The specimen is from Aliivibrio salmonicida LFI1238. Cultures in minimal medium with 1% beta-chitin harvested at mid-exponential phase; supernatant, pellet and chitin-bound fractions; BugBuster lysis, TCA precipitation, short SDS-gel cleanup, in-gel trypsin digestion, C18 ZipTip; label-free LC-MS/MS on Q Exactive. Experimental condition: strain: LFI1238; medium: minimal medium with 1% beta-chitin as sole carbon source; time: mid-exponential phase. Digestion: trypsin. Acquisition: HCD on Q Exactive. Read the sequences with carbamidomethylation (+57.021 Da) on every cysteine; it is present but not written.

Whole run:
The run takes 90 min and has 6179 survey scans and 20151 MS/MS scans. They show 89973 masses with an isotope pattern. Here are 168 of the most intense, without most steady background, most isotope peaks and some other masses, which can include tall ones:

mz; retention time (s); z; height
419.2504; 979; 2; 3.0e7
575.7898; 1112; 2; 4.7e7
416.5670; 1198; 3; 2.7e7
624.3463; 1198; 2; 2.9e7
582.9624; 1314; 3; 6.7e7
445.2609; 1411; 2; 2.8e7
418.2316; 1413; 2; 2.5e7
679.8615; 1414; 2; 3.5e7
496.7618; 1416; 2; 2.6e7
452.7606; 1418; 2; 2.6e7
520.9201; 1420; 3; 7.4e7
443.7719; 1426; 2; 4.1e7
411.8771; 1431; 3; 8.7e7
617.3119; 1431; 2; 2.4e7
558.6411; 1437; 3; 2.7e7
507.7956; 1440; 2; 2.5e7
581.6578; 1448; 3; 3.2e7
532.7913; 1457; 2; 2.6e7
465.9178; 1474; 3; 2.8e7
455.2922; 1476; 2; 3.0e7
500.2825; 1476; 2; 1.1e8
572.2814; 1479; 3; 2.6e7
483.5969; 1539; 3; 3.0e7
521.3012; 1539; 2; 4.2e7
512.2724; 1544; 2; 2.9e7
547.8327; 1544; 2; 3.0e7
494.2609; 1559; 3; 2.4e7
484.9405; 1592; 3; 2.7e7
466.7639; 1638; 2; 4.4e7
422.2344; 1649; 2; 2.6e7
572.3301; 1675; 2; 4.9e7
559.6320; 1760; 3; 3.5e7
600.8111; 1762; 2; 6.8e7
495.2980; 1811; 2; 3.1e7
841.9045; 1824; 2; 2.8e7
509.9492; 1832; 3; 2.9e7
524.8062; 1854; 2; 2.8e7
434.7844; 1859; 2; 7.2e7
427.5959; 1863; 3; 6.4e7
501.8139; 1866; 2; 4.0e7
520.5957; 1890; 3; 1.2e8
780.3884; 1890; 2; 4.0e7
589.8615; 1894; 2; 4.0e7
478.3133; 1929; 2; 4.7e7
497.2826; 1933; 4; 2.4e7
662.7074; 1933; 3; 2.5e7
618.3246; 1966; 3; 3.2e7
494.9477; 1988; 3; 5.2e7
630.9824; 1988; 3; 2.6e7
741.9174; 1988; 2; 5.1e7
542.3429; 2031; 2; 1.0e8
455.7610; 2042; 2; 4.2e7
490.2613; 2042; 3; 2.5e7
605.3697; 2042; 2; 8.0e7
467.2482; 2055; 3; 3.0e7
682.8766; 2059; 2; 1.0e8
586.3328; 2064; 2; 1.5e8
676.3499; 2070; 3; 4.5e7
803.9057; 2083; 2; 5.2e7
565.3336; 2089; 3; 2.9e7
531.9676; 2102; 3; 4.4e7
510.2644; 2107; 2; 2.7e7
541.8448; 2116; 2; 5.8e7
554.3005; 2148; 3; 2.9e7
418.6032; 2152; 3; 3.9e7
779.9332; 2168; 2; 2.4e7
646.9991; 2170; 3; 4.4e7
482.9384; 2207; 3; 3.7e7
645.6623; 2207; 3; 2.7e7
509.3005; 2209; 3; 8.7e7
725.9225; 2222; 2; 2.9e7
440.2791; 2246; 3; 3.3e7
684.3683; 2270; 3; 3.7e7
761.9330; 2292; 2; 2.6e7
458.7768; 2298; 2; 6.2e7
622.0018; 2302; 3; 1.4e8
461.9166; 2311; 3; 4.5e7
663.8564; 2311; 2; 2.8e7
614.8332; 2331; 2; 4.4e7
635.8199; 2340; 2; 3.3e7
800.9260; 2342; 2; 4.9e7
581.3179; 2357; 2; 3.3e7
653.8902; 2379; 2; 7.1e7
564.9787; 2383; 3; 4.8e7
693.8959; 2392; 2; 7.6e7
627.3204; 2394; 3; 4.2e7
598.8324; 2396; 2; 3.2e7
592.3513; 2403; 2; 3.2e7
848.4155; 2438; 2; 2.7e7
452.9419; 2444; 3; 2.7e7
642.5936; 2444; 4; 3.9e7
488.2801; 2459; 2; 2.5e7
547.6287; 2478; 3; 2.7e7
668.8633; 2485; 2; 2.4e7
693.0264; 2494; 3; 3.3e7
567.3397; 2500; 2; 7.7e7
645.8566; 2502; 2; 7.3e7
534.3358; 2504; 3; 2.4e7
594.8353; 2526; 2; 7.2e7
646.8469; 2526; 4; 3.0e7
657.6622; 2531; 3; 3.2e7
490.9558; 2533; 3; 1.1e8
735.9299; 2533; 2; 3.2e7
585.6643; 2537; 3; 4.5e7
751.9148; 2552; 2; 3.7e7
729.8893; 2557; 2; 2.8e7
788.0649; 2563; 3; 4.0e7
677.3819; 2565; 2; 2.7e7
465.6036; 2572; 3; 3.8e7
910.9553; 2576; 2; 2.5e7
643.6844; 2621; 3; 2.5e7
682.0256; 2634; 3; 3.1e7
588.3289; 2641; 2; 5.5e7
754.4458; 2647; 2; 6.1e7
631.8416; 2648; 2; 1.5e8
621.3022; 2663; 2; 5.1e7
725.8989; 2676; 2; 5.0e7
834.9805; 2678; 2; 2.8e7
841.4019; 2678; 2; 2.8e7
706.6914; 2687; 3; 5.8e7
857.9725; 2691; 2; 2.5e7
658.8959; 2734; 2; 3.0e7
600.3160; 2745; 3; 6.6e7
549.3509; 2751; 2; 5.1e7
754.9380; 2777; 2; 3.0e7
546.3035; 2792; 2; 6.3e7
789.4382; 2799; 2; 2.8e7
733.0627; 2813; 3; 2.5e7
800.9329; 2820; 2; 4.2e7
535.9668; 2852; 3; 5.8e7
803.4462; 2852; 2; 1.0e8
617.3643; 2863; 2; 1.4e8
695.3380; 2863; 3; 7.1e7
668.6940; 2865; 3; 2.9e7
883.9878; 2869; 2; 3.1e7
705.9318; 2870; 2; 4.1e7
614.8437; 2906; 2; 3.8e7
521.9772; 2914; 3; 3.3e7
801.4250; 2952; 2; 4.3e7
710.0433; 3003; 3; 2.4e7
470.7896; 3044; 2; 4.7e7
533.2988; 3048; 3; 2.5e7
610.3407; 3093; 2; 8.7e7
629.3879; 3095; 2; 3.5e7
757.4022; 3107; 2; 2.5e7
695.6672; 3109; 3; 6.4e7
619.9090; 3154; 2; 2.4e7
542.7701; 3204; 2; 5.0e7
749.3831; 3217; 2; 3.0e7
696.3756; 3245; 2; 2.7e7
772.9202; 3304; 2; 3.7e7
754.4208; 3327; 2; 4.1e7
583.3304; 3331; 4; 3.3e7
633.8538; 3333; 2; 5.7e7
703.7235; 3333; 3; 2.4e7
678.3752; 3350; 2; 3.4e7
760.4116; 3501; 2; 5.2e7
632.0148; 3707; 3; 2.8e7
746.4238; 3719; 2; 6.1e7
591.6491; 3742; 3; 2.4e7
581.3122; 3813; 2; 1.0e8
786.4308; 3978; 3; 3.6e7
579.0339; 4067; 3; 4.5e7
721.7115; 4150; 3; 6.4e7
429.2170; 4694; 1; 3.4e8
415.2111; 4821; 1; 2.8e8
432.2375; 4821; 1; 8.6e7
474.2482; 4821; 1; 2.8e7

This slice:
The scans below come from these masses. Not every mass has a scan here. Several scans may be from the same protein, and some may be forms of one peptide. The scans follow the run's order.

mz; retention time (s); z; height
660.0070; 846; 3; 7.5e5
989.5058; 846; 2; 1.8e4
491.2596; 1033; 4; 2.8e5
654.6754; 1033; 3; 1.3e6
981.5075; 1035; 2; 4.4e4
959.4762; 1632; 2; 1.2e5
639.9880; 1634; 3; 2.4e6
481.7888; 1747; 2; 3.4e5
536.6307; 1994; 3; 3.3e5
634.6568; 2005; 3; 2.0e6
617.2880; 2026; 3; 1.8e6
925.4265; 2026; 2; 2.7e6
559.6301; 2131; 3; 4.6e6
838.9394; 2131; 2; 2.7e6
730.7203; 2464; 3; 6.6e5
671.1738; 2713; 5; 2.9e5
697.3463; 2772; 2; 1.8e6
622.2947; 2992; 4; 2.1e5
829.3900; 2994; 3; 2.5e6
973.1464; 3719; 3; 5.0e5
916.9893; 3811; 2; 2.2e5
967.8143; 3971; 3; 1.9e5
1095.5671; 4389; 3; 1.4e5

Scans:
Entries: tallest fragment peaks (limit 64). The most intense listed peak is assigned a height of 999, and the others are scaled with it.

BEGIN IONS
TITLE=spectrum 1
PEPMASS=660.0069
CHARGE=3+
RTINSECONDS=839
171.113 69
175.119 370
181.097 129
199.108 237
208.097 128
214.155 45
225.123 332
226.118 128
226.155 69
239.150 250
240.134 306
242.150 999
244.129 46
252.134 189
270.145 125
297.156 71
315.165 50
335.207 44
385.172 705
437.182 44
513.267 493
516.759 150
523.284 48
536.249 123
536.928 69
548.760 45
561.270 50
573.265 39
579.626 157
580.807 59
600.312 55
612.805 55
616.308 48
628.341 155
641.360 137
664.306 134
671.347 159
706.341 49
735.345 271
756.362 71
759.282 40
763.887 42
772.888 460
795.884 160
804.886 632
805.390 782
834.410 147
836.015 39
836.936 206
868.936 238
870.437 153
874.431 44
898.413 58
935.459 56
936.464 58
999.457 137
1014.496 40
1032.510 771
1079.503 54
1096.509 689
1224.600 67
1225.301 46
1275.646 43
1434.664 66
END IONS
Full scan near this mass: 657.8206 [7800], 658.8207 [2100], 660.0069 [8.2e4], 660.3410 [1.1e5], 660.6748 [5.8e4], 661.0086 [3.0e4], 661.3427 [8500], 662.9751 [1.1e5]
Ions assigned:
175.119 → y1 +R
437.182 → y3 +M(+15.99)D
536.249 → y4 +V
664.306 → y5 +Q
735.345 → y6 +A
898.413 → y7 +Y
999.457 → y8 +T
1096.509 → y9 +P
548.760 → y9(2+)
1224.600 → y10 +K
612.805 → y10(2+)
756.362 → y13(2+) +TAD
804.886 → y14(2+) +P
536.928 → y14(3+)
868.936 → y15(2+) +K
579.626 → y15(3+)
242.150 → b2 +LQ
600.312 → y5-64
671.347 → y6-64
834.410 → y7-64
935.459 → y8-64
1032.510 → y9-64
516.759 → y9-64(2+)
580.807 → y10-64(2+)
772.888 → y14-64(2+)
795.884 → y14-18(2+)
836.936 → y15-64(2+)
225.123 → b2-17
214.155 → a2
252.134 → PTA-18 internal
270.145 → PTA internal
315.165 → ADK internal
385.172 → PTAD internal
513.267 → PTADK internal
561.270 → PTYAQ internal
805.390 → y14(2+)+i
936.464 → y8-64+i
Top hit: LQKPTADKPTYAQVM(+15.99)DR, probability 0.99
Source protein: Periplasmic chaperone PpiD (VSAL_I0823, B6EHK8)

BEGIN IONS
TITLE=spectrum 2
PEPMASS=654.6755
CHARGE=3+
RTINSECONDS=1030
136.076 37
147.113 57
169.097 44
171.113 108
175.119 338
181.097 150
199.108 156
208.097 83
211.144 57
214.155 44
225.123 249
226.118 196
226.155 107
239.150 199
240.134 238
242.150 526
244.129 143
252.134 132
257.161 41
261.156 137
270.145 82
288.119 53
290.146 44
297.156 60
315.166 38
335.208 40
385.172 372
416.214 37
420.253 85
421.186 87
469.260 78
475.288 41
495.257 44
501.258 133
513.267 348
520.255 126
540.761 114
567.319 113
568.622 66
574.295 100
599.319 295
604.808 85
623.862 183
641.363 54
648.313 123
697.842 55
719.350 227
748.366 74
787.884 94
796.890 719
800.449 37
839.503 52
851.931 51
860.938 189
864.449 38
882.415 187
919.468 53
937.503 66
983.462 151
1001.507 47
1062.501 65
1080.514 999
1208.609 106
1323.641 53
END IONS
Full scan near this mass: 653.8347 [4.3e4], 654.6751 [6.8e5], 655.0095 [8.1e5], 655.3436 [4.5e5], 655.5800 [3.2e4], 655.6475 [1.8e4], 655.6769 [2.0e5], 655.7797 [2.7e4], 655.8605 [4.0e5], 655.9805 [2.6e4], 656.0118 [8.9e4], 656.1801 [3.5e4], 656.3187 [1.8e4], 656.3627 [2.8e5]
Compared with scan 1, the neutral mass is about 15.99 Da lighter. Shared peaks include that scan's b2 and y1. Moved by the same mass: scan 1's y3 to 421.186, y4 to 520.255, y5 to 648.313, y6 to 719.350, y7 to 882.415.
Ions assigned:
175.119 → y1 +R
290.146 → y2 +D
421.186 → y3 +M
520.255 → y4 +V
648.313 → y5 +Q
719.350 → y6 +A
882.415 → y7 +Y
983.462 → y8 +T
1080.514 → y9 +P
540.761 → y9(2+)
1208.609 → y10 +K
604.808 → y10(2+)
1323.641 → y11 +D
697.842 → y12(2+) +A
748.366 → y13(2+) +T
796.890 → y14(2+) +P
860.938 → y15(2+) +K
574.295 → y15(3+)
242.150 → b2 +LQ
1062.501 → y9-18
787.884 → y14-18(2+)
851.931 → y15-18(2+)
225.123 → b2-17
214.155 → a2
171.113 → PT-28 internal
181.097 → PT-18 internal
199.108 → PT internal
226.155 → KP internal
244.129 → DK internal
252.134 → PTA-18 internal
257.161 → QK internal
270.145 → PTA internal
288.119 → TAD internal
315.166 → ADK internal
385.172 → PTAD internal
416.214 → TADK internal
513.267 → PTADK internal
136.076 → Imm-Y
Top hit: LQKPTADKPTYAQVMDR, probability 0.99
Source protein: Periplasmic chaperone PpiD (VSAL_I0823, B6EHK8)

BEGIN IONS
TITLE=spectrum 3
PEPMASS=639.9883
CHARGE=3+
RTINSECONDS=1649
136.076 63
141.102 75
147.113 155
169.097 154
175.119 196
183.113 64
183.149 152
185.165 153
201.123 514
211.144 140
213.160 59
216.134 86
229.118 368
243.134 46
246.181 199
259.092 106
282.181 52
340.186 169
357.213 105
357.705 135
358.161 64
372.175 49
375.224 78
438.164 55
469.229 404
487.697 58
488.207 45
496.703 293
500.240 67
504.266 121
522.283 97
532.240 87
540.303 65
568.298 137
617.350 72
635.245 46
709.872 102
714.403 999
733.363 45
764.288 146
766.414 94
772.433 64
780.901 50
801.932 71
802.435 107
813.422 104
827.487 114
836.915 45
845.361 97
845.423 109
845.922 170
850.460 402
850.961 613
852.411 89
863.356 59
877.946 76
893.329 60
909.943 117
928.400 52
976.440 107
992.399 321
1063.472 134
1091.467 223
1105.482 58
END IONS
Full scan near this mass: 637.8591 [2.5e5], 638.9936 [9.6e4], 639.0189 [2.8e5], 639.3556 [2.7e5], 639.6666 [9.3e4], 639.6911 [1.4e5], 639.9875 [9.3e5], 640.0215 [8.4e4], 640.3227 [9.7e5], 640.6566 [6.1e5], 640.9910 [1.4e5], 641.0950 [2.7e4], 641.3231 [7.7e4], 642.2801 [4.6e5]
Ions assigned:
147.113 → y1 +K
246.181 → y2 +V
375.224 → y3 +E
504.266 → y4 +E
617.350 → y5 +L
714.403 → y6 +P
357.705 → y6(2+)
827.487 → y7 +L
780.901 → y13(2+)
845.423 → y14(2+) +E
909.943 → y15(2+) +E
229.118 → b2 +VE
358.161 → b3 +E
845.361 → b7
992.399 → b8 +M(+15.99)
496.703 → b8(2+)
1091.467 → b9 +V
357.213 → y3-18
813.422 → y14-64(2+)
836.915 → y14-17(2+)
877.946 → y15-64(2+)
928.400 → b8-64
487.697 → b8-18(2+)
201.123 → a2
1063.472 → a9
183.149 → LP-28 internal
185.165 → VL-28 internal
211.144 → LP internal
213.160 → VL internal
243.134 → LE internal
259.092 → EE internal
340.186 → PLE internal
372.175 → LEE internal
469.229 → PLEE internal
488.207 → ESRD internal
568.298 → PLEEV internal
845.922 → y14(2+)+i
Top hit: VEESRDEM(+15.99)VLPLEEVK, probability 0.99
Source protein: Periplasmic chaperone PpiD (VSAL_I0823, B6EHK8)

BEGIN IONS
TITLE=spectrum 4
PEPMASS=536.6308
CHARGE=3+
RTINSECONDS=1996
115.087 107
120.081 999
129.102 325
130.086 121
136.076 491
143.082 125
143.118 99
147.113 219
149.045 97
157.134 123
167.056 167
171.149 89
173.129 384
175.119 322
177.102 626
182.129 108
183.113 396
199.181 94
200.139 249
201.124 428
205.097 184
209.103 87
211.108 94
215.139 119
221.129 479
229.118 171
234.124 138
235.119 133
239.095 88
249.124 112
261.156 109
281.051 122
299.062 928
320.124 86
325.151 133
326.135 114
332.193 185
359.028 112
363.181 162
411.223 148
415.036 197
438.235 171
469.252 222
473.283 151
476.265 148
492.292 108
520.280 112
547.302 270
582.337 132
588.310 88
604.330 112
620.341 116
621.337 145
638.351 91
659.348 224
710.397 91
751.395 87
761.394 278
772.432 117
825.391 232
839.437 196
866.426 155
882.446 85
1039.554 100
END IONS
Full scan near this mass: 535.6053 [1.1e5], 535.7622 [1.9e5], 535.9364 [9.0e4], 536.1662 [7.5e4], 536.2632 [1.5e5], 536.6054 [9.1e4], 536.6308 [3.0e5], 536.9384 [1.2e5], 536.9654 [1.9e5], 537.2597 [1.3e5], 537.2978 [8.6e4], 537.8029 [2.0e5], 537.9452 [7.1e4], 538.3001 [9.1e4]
Ions assigned:
147.113 → y1 +K
261.156 → y2 +N
332.193 → y3 +A
469.252 → y4 +H
582.337 → y5 +I
710.397 → y6 +Q
839.437 → y7 +E
1039.554 → y9 +SL
520.280 → y9(2+)
129.102 → y1-18
130.086 → y1-17
211.108 → b2-17
325.151 → b3-18
326.135 → b3-17
438.235 → b4-18
638.351 → b6-18
200.139 → a2
Top hit: QVDLLSLEQIHANK, probability 0.99
Source protein: Geranyltranstransferase (ispA, B6EIA8)

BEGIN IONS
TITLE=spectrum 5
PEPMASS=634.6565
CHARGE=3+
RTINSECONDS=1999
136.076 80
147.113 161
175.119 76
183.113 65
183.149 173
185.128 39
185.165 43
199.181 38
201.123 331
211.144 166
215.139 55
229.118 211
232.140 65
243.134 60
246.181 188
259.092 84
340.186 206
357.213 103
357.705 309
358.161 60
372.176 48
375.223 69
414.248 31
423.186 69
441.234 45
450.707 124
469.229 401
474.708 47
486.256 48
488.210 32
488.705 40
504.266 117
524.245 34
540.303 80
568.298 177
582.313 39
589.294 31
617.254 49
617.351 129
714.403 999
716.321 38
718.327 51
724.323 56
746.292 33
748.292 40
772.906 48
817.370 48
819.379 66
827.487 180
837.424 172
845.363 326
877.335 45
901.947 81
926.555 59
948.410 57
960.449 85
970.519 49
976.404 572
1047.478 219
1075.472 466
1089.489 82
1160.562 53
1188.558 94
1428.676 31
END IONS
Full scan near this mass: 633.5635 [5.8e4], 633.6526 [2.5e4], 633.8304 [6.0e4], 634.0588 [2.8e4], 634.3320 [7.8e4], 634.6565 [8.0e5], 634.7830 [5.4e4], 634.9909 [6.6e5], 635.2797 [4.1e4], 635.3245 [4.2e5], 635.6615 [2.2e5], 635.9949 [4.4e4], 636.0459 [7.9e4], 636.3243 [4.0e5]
Compared with scan 3, this peptide measures about 16.00 Da lighter. Shared peaks include scan 3's y1, y2, y3, y4, y5, y6, y6(2+) and y7. Moved by the same mass, divided by the ion's charge: scan 3's b8 to 976.404, b8(2+) to 488.705, b9 to 1075.472, y13(2+) to 772.906, y14(2+) to 837.424.
Ions assigned:
147.113 → y1 +K
246.181 → y2 +V
375.223 → y3 +E
504.266 → y4 +E
617.351 → y5 +L
714.403 → y6 +P
357.705 → y6(2+)
827.487 → y7 +L
414.248 → y7(2+)
926.555 → y8 +V
772.906 → y13(2+)
837.424 → y14(2+) +E
901.947 → y15(2+) +E
229.118 → b2 +VE
358.161 → b3 +E
716.321 → b6 +SRD
845.363 → b7 +E
423.186 → b7(2+)
976.404 → b8 +M
488.705 → b8(2+)
1075.472 → b9 +V
1188.558 → b10 +L
357.213 → y3-18
486.256 → y4-18
201.123 → a2
817.370 → a7
948.410 → a8
1047.478 → a9
1160.562 → a10
183.149 → LP-28 internal
211.144 → LP internal
215.139 → LE-28 internal
243.134 → LE internal
259.092 → EE internal
340.186 → PLE internal
372.176 → LEE internal
469.229 → PLEE internal
488.210 → ESRD internal
568.298 → PLEEV internal
Top hit: VEESRDEMVLPLEEVK, probability 0.99
Source protein: Periplasmic chaperone PpiD (VSAL_I0823, B6EHK8)

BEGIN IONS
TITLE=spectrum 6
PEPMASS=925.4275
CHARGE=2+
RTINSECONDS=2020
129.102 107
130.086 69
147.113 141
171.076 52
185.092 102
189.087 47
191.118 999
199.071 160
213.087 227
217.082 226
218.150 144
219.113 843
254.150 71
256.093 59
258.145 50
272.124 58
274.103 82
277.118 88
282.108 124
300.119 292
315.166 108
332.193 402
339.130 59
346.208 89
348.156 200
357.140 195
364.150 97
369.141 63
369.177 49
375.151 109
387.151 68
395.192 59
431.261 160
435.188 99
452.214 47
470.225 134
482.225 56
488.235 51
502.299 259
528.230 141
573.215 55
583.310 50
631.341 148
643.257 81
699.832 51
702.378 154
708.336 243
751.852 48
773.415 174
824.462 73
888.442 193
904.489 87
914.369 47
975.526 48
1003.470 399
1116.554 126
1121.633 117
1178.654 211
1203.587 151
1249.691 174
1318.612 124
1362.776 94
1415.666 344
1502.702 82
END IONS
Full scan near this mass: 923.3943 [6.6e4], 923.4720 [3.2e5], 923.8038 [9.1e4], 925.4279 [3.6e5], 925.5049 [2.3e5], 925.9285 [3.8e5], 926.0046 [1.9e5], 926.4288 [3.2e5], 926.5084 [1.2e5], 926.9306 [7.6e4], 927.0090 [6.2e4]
Ions assigned:
147.113 → y1 +K
218.150 → y2 +A
332.193 → y3 +N
431.261 → y4 +V
502.299 → y5 +A
631.341 → y6 +E
702.378 → y7 +A
773.415 → y8 +A
888.442 → y9 +D
1003.470 → y10 +D
1116.554 → y11 +L
1203.587 → y12 +S
1318.612 → y13 +D
1415.666 → y14 +P
708.336 → y14(2+)
1502.702 → y15 +S
751.852 → y15(2+)
219.113 → b2 +AF
348.156 → b3 +E
435.188 → b4 +S
129.102 → y1-18
130.086 → y1-17
315.166 → y3-17
191.118 → a2
185.092 → SP internal
189.087 → ES-28 internal
199.071 → ES-18 internal
213.087 → PD internal
217.082 → ES internal
272.124 → AAE internal
277.118 → FE internal
282.108 → SPD-18 internal
300.119 → SPD internal
364.150 → FES internal
387.151 → SPDS internal
528.230 → PDSLD internal
643.257 → PDSLDD internal
Top hit: AFESPDSLDDAAEAVNAK, probability 0.99
Source protein: Periplasmic chaperone PpiD (VSAL_I0823, B6EHK8)

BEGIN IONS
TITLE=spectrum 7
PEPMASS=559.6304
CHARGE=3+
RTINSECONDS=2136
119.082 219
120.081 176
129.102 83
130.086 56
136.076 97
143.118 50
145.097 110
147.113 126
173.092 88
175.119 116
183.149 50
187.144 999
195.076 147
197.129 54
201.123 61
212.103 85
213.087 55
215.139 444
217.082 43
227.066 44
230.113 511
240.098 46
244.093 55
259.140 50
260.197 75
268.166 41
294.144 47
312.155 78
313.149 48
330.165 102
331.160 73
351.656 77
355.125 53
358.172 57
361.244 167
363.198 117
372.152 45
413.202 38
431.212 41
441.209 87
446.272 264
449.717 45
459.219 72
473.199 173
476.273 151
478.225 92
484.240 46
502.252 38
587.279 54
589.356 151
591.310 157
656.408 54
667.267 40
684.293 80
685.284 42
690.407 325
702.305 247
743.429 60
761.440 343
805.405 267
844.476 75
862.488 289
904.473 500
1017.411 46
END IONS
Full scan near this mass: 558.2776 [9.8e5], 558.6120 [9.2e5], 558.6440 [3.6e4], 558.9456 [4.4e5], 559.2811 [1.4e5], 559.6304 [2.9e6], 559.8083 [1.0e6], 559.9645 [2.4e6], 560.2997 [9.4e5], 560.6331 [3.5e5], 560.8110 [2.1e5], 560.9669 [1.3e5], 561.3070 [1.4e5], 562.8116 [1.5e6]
Ions assigned:
147.113 → y1 +K
260.197 → y2 +L
361.244 → y3 +T
476.273 → y4 +D
589.356 → y5 +L
690.407 → y6 +T
761.440 → y7 +A
862.488 → y8 +T
230.113 → b2 +TQ
331.160 → b3 +T
459.219 → b4 +Q
587.279 → b5 +Q
702.305 → b6 +D
129.102 → y1-18
130.086 → y1-17
743.429 → y7-18
844.476 → y8-18
212.103 → b2-18
213.087 → b2-17
313.149 → b3-18
441.209 → b4-18
684.293 → b6-18
685.284 → b6-17
312.155 → DLT-18 internal
330.165 → DLT internal
358.172 → QTQ internal
372.152 → QQD internal
431.212 → TLDT internal
473.199 → TQQD internal
Top hit: TQTQQDLTATLDTLK, probability 0.99
Source protein: Periplasmic chaperone PpiD (VSAL_I0823, B6EHK8)
Apparently also in the isolation window: TIVDVLDSTR/2 at m/z 559.81, with y1 175.119, b2 215.139, y3 363.198, y4 478.225, y5 591.310, y7 805.405, y8 904.473

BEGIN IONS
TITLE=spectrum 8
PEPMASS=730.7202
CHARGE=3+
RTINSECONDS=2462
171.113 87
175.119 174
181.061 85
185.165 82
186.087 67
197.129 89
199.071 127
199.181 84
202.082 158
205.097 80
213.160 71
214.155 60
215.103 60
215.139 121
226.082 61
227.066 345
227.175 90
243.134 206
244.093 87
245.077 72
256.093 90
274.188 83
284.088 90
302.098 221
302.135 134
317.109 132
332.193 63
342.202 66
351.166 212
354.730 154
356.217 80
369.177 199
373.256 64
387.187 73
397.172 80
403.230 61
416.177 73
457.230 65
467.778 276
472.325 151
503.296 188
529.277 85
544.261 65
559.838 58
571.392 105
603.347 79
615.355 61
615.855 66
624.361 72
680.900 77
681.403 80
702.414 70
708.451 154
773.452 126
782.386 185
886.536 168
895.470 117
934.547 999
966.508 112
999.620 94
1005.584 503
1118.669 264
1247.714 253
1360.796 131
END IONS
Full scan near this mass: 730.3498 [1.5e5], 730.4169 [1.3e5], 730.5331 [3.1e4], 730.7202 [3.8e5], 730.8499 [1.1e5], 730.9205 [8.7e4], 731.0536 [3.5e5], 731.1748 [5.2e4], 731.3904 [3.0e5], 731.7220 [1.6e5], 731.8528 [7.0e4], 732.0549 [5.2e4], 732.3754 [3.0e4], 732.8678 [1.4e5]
Ions assigned:
175.119 → y1 +R
274.188 → y2 +V
373.256 → y3 +V
472.325 → y4 +V
571.392 → y5 +V
708.451 → y6 +H
354.730 → y6(2+)
934.547 → y8 +PE
467.778 → y8(2+)
1005.584 → y9 +A
503.296 → y9(2+)
1118.669 → y10 +I
559.838 → y10(2+)
1247.714 → y11 +E
624.361 → y11(2+)
1360.796 → y12 +I
680.900 → y12(2+)
245.077 → b2 +ED
302.098 → b3 +G
615.355 → y11-18(2+)
227.066 → b2-18
284.088 → b3-18
397.172 → b4-18
171.113 → GL internal
185.165 → VI-28 internal
202.082 → NS internal
213.160 → VI internal
215.103 → DV internal
215.139 → IE-28 internal
243.134 → IE internal
302.135 → SDV internal
317.109 → NSD internal
342.202 → VIE internal
356.217 → IEI internal
416.177 → NSDV internal
457.230 → DVIE internal
615.855 → y11-18(2+)+i
681.403 → y12(2+)+i
Top hit: EDGLNSDVIEIAPEHVVVVR, probability 0.99
Source protein: Periplasmic chaperone PpiD (VSAL_I0823, B6EHK8)

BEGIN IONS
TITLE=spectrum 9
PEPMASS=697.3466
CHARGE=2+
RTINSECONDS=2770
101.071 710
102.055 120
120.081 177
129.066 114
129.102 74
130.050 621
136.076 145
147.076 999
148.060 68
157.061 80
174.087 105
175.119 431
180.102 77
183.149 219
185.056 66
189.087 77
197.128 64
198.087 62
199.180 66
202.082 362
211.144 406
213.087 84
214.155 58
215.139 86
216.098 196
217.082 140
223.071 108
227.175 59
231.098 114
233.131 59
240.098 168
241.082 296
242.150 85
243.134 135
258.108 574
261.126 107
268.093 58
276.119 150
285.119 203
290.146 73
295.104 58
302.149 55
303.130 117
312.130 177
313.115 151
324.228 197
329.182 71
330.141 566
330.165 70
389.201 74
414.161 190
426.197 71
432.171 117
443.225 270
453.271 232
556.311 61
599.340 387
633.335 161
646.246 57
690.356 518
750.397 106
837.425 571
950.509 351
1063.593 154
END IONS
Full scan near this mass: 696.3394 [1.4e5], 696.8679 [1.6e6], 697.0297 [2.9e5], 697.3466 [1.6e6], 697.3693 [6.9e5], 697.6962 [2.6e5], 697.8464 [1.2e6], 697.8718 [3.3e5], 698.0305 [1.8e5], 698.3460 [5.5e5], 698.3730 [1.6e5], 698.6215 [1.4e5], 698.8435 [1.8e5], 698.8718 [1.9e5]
Ions assigned:
147.076 → y1 +Q
276.119 → y2 +E
389.201 → y3 +L
599.340 → y5 +PL
202.082 → b2 +SN
303.130 → b3 +T
432.171 → b4 +E
129.066 → y1-18
130.050 → y1-17
258.108 → y2-18
185.056 → b2-17
285.119 → b3-18
414.161 → b4-18
174.087 → a2
324.228 → PLL internal
330.165 → EIS internal
453.271 → PLLE internal
101.071 → Imm-Q
102.055 → Imm-E
136.076 → Imm-Y
Top hit: SNTEISYPLLEQ, probability 0.99
Source protein: Periplasmic chaperone PpiD (VSAL_I0823, B6EHK8)
Apparently also in the isolation window: NSQLLFGPFVDR/2 at m/z 696.87, with y1 175.119, y2 290.146, b3 330.141, b4 443.225, b5 556.311, y5 633.335, y6 690.356, y7 837.425, y8 950.509, y9 1063.593

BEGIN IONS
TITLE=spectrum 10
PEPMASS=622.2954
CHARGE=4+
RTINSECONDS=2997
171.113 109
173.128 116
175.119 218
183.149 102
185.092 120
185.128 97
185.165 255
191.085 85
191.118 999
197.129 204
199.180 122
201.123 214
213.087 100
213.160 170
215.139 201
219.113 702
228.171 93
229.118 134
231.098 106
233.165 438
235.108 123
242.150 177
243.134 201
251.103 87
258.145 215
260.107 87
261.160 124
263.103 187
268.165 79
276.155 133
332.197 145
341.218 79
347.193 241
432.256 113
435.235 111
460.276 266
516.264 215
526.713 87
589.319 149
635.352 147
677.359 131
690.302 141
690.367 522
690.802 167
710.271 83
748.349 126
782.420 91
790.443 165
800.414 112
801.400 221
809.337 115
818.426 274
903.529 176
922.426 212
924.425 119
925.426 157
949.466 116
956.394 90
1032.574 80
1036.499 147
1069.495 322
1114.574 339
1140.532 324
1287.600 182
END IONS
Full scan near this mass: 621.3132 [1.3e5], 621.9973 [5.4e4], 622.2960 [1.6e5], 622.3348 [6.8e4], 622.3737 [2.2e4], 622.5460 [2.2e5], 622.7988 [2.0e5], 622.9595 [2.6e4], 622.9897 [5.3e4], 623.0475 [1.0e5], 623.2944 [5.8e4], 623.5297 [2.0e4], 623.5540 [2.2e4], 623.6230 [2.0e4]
Ions assigned:
276.155 → y2 +EK
347.193 → y3 +A
460.276 → y4 +L
589.319 → y5 +E
690.367 → y6 +T
818.426 → y7 +Q
949.466 → y8 +M
1036.499 → y9 +S
219.113 → b2 +AF
332.197 → b3 +L
1069.495 → b10
1140.532 → b11 +A
1287.600 → b12 +F
258.145 → y2-18
800.414 → y7-18
801.400 → y7-17
191.118 → a2
185.128 → LA internal
185.165 → LV-28 internal
213.087 → TE-18 internal
213.160 → LV internal
215.139 → EL-28 internal
231.098 → TE internal
233.165 → FL-28 internal
243.134 → EL internal
251.103 → YS internal
260.107 → MQ internal
261.160 → FL internal
Top hit: AFLVDEHAADAFYSMQTELAEK, probability 0.99
Source protein: Periplasmic chaperone PpiD (VSAL_I0823, B6EHK8)

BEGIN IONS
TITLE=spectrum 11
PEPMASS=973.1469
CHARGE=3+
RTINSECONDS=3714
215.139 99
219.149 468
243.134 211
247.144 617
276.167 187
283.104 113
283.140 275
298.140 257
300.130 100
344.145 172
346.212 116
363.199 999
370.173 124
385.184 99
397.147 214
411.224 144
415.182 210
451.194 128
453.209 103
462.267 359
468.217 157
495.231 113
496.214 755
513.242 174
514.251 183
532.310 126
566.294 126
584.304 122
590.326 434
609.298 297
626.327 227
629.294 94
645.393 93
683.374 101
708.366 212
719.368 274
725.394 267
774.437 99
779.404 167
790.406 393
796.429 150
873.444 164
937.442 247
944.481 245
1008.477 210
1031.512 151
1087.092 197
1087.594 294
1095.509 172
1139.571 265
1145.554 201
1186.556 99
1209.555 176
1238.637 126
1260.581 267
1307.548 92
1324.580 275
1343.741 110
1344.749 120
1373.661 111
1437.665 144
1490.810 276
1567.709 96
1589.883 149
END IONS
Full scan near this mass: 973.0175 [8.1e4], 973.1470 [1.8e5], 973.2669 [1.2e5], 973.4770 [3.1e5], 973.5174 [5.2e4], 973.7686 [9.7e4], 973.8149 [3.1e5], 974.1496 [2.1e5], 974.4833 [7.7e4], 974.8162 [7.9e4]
Ions assigned:
276.167 → y2 +TR
363.199 → y3 +S
462.267 → y4 +V
590.326 → y5 +Q
719.368 → y6 +E
790.406 → y7 +A
937.442 → y8 +M(+15.99)
1008.477 → y9 +A
1095.509 → y10 +S
1209.555 → y11 +N
1324.580 → y12 +D
1437.665 → y13 +L
300.130 → b3 +QGN
513.242 → b5 +NV
626.327 → b6 +I
725.394 → b7 +V
796.429 → b8 +A
1139.571 → b11 +LDD
1238.637 → b12 +V
873.444 → y8-64
944.481 → y9-64
1031.512 → y10-64
1145.554 → y11-64
1260.581 → y12-64
1307.548 → y12-17
1373.661 → y13-64
283.104 → b3-17
397.147 → b4-17
495.231 → b5-18
496.214 → b5-17
609.298 → b6-17
708.366 → b7-17
779.404 → b8-17
215.139 → LE-28 internal
243.134 → LE internal
344.145 → LDD internal
385.184 → GNNV internal
415.182 → ALDD internal
Top hit: QGNNVIVALDDVLELDNSAM(+15.99)AEQVSTR, probability 0.99
Source protein: Periplasmic chaperone PpiD (VSAL_I0823, B6EHK8)

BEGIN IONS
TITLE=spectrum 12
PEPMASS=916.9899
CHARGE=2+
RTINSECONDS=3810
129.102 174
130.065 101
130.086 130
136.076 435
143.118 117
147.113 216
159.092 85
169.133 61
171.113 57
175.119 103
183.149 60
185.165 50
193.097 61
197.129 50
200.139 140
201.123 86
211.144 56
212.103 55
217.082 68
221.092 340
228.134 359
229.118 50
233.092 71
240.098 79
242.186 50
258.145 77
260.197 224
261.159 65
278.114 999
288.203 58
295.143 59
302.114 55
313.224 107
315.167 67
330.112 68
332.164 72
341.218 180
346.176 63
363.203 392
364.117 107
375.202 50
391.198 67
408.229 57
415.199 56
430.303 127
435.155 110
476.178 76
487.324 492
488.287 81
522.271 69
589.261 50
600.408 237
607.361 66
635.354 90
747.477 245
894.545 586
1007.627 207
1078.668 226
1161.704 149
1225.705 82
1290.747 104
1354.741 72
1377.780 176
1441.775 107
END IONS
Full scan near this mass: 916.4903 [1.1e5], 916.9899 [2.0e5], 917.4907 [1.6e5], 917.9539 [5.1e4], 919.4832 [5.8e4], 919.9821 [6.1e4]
Ions assigned:
147.113 → y1 +K
260.197 → y2 +I
430.303 → y4 +GI
487.324 → y5 +G
600.408 → y6 +I
747.477 → y7 +F
894.545 → y8 +F
1007.627 → y9 +I
1078.668 → y10 +A
1225.705 → y11 +M(+15.99)
1354.741 → y12 +E
1441.775 → y13 +S
221.092 → b2 +YG
278.114 → b3 +G
391.198 → b4 +L
129.102 → y1-18
130.086 → y1-17
242.186 → y2-18
1161.704 → y11-64
1290.747 → y12-64
1377.780 → y13-64
589.261 → b6-18
193.097 → a2
363.203 → a4
143.118 → GL-28 internal
171.113 → GL internal
201.123 → LS internal
217.082 → SE internal
228.134 → GGL internal
258.145 → GLS internal
261.159 → IF internal
295.143 → FF internal
315.167 → GGLS internal
332.164 → M(+15.99)AI internal
341.218 → IGGI internal
364.117 → SEM(+15.99) internal
375.202 → FIGG internal
408.229 → IFF internal
435.155 → SEM(+15.99)A internal
136.076 → Imm-Y
Top hit: YGGLSEM(+15.99)AIFFIGGIIK picked at isotope +1, probability 0.90
Source protein: Glutamine synthetase (glnA, B6EGQ9)

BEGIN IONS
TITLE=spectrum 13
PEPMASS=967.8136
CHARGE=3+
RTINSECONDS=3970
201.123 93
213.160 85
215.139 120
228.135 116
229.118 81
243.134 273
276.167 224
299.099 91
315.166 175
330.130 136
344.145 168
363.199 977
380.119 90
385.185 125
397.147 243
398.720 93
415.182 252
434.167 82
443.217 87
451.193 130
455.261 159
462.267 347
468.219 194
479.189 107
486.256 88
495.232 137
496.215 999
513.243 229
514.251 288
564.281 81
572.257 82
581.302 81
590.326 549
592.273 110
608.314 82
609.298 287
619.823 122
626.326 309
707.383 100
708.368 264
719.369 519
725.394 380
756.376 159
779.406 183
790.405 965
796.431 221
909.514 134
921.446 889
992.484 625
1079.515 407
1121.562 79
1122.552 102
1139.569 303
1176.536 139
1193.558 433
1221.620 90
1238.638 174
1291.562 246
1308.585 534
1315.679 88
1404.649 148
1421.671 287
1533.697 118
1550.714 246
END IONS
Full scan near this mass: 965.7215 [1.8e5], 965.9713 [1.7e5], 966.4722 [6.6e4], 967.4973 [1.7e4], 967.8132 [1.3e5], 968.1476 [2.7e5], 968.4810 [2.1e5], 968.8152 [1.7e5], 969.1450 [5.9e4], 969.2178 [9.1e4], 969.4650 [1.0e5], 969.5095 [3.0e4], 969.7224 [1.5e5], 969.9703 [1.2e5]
Against scan 11, the neutral mass is about 16.00 Da lighter. Shared peaks include scan 11's b11, b12, y2, y3, y4, y5, y6 and y7. Shifted by that mass: that scan's y8 to 921.446, y9 to 992.484, y10 to 1079.515, y11 to 1193.558, y12 to 1308.585.
Ions assigned:
276.167 → y2 +TR
363.199 → y3 +S
462.267 → y4 +V
590.326 → y5 +Q
719.369 → y6 +E
790.405 → y7 +A
921.446 → y8 +M
992.484 → y9 +A
1079.515 → y10 +S
1193.558 → y11 +N
1308.585 → y12 +D
1421.671 → y13 +L
1550.714 → y14 +E
513.243 → b5
626.326 → b6 +I
725.394 → b7 +V
796.431 → b8 +A
909.514 → b9 +L
1139.569 → b11 +DD
1238.638 → b12 +V
1176.536 → y11-17
1291.562 → y12-17
1404.649 → y13-17
1533.697 → y14-17
397.147 → b4-17
495.232 → b5-18
496.215 → b5-17
608.314 → b6-18
609.298 → b6-17
707.383 → b7-18
708.368 → b7-17
779.406 → b8-17
1121.562 → b11-18
1122.552 → b11-17
1221.620 → b12-17
201.123 → LD-28 internal
213.160 → VI internal
215.139 → LE-28 internal
228.135 → QV internal
229.118 → LD internal
243.134 → LE internal
315.166 → QVS internal
330.130 → DDV internal
344.145 → LDD internal
385.185 → GNNV internal
415.182 → ALDD internal
443.217 → LDDV internal
Top hit: QGNNVIVALDDVLELDNSAMAEQVSTR, probability 0.99
Source protein: Periplasmic chaperone PpiD (VSAL_I0823, B6EHK8)

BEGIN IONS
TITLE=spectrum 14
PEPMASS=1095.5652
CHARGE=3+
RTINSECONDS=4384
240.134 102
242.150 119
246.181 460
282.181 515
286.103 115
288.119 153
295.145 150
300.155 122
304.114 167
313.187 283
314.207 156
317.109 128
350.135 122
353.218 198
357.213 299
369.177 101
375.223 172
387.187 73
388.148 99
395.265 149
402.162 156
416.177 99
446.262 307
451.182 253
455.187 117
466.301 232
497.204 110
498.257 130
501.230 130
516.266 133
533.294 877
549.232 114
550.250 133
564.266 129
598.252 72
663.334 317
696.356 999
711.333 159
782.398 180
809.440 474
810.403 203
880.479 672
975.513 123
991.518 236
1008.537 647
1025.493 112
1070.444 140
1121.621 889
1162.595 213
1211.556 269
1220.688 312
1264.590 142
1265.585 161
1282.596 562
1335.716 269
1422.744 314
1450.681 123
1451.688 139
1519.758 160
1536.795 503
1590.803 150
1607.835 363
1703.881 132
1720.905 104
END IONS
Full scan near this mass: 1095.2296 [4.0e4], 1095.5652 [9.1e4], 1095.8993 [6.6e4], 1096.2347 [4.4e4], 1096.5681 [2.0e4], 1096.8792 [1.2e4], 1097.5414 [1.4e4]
Ions assigned:
246.181 → y2 +VK
375.223 → y3 +E
446.262 → y4 +A
533.294 → y5 +S
696.356 → y6 +Y
809.440 → y7 +I
880.479 → y8 +A
1008.537 → y9 +Q
1121.621 → y10 +L
1220.688 → y11 +V
1335.716 → y12 +D
1422.744 → y13 +S
1536.795 → y14 +N
1607.835 → y15 +A
1720.905 → y16 +L
314.207 → b3 +VIT
516.266 → b5 +SD
663.334 → b6 +F
810.403 → b7 +F
1025.493 → b9 +SQ
1211.556 → b11 +AD
1282.596 → b12 +A
1450.681 → b14 +PA
357.213 → y3-18
991.518 → y9-17
1519.758 → y14-17
1590.803 → y15-17
1703.881 → y16-17
498.257 → b5-18
1264.590 → b12-18
240.134 → APA internal
242.150 → LQ internal
282.181 → PAL internal
286.103 → TSD-18 internal
288.119 → SAE internal
295.145 → FF internal
300.155 → AEV internal
304.114 → TSD internal
313.187 → LQA internal
317.109 → NSD internal
350.135 → SDF internal
353.218 → APAL internal
387.187 → SAEV internal
388.148 → ANSD internal
395.265 → PALL internal
402.162 → SQAD internal
416.177 → NSDV internal
451.182 → TSDF internal
466.301 → PALLA internal
497.204 → SDFF internal
1265.585 → b12-18+i
1451.688 → b14+i
Top hit: VITSDFFSQADAPALLANSDVLQAIYSAEVK picked at isotope +1, probability 0.99
Source protein: Periplasmic chaperone PpiD (VSAL_I0823, B6EHK8)

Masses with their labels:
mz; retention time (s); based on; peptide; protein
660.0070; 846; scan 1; LQKPTADKPTYAQVM(+15.99)DR; Periplasmic chaperone PpiD (B6EHK8)
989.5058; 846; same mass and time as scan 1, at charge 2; LQKPTADKPTYAQVM(+15.99)DR; Periplasmic chaperone PpiD (B6EHK8)
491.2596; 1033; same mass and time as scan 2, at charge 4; LQKPTADKPTYAQVMDR; Periplasmic chaperone PpiD (B6EHK8)
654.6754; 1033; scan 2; LQKPTADKPTYAQVMDR; Periplasmic chaperone PpiD (B6EHK8)
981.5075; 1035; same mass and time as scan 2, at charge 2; LQKPTADKPTYAQVMDR; Periplasmic chaperone PpiD (B6EHK8)
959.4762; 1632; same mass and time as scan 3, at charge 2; VEESRDEM(+15.99)VLPLEEVK; Periplasmic chaperone PpiD (B6EHK8)
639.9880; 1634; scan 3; VEESRDEM(+15.99)VLPLEEVK; Periplasmic chaperone PpiD (B6EHK8)
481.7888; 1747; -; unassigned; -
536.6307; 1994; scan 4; QVDLLSLEQIHANK; ispA
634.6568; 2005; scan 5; VEESRDEMVLPLEEVK; Periplasmic chaperone PpiD (B6EHK8)
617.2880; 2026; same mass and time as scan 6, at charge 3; AFESPDSLDDAAEAVNAK; Periplasmic chaperone PpiD (B6EHK8)
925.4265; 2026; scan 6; AFESPDSLDDAAEAVNAK; Periplasmic chaperone PpiD (B6EHK8)
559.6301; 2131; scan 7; TQTQQDLTATLDTLK; Periplasmic chaperone PpiD (B6EHK8)
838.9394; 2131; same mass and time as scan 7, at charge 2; TQTQQDLTATLDTLK; Periplasmic chaperone PpiD (B6EHK8)
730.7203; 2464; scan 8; EDGLNSDVIEIAPEHVVVVR; Periplasmic chaperone PpiD (B6EHK8)
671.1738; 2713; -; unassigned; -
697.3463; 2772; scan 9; SNTEISYPLLEQ; Periplasmic chaperone PpiD (B6EHK8)
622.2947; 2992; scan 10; AFLVDEHAADAFYSMQTELAEK; Periplasmic chaperone PpiD (B6EHK8)
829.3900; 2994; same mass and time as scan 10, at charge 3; AFLVDEHAADAFYSMQTELAEK; Periplasmic chaperone PpiD (B6EHK8)
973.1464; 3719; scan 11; QGNNVIVALDDVLELDNSAM(+15.99)AEQVSTR; Periplasmic chaperone PpiD (B6EHK8)
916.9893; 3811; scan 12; YGGLSEM(+15.99)AIFFIGGIIK picked at isotope +1; glnA
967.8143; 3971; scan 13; QGNNVIVALDDVLELDNSAMAEQVSTR; Periplasmic chaperone PpiD (B6EHK8)
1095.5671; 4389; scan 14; VITSDFFSQADAPALLANSDVLQAIYSAEVK picked at isotope +1; Periplasmic chaperone PpiD (B6EHK8)

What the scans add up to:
- Scans 1, 2, 3, 5, 6, 7, 8, 9, 10, 11, 13 and 14: 9 peptides of Periplasmic chaperone PpiD (VSAL_I0823, B6EHK8). These scans cover residues 378-484, 545-588 and 592-618 of its 618 residues.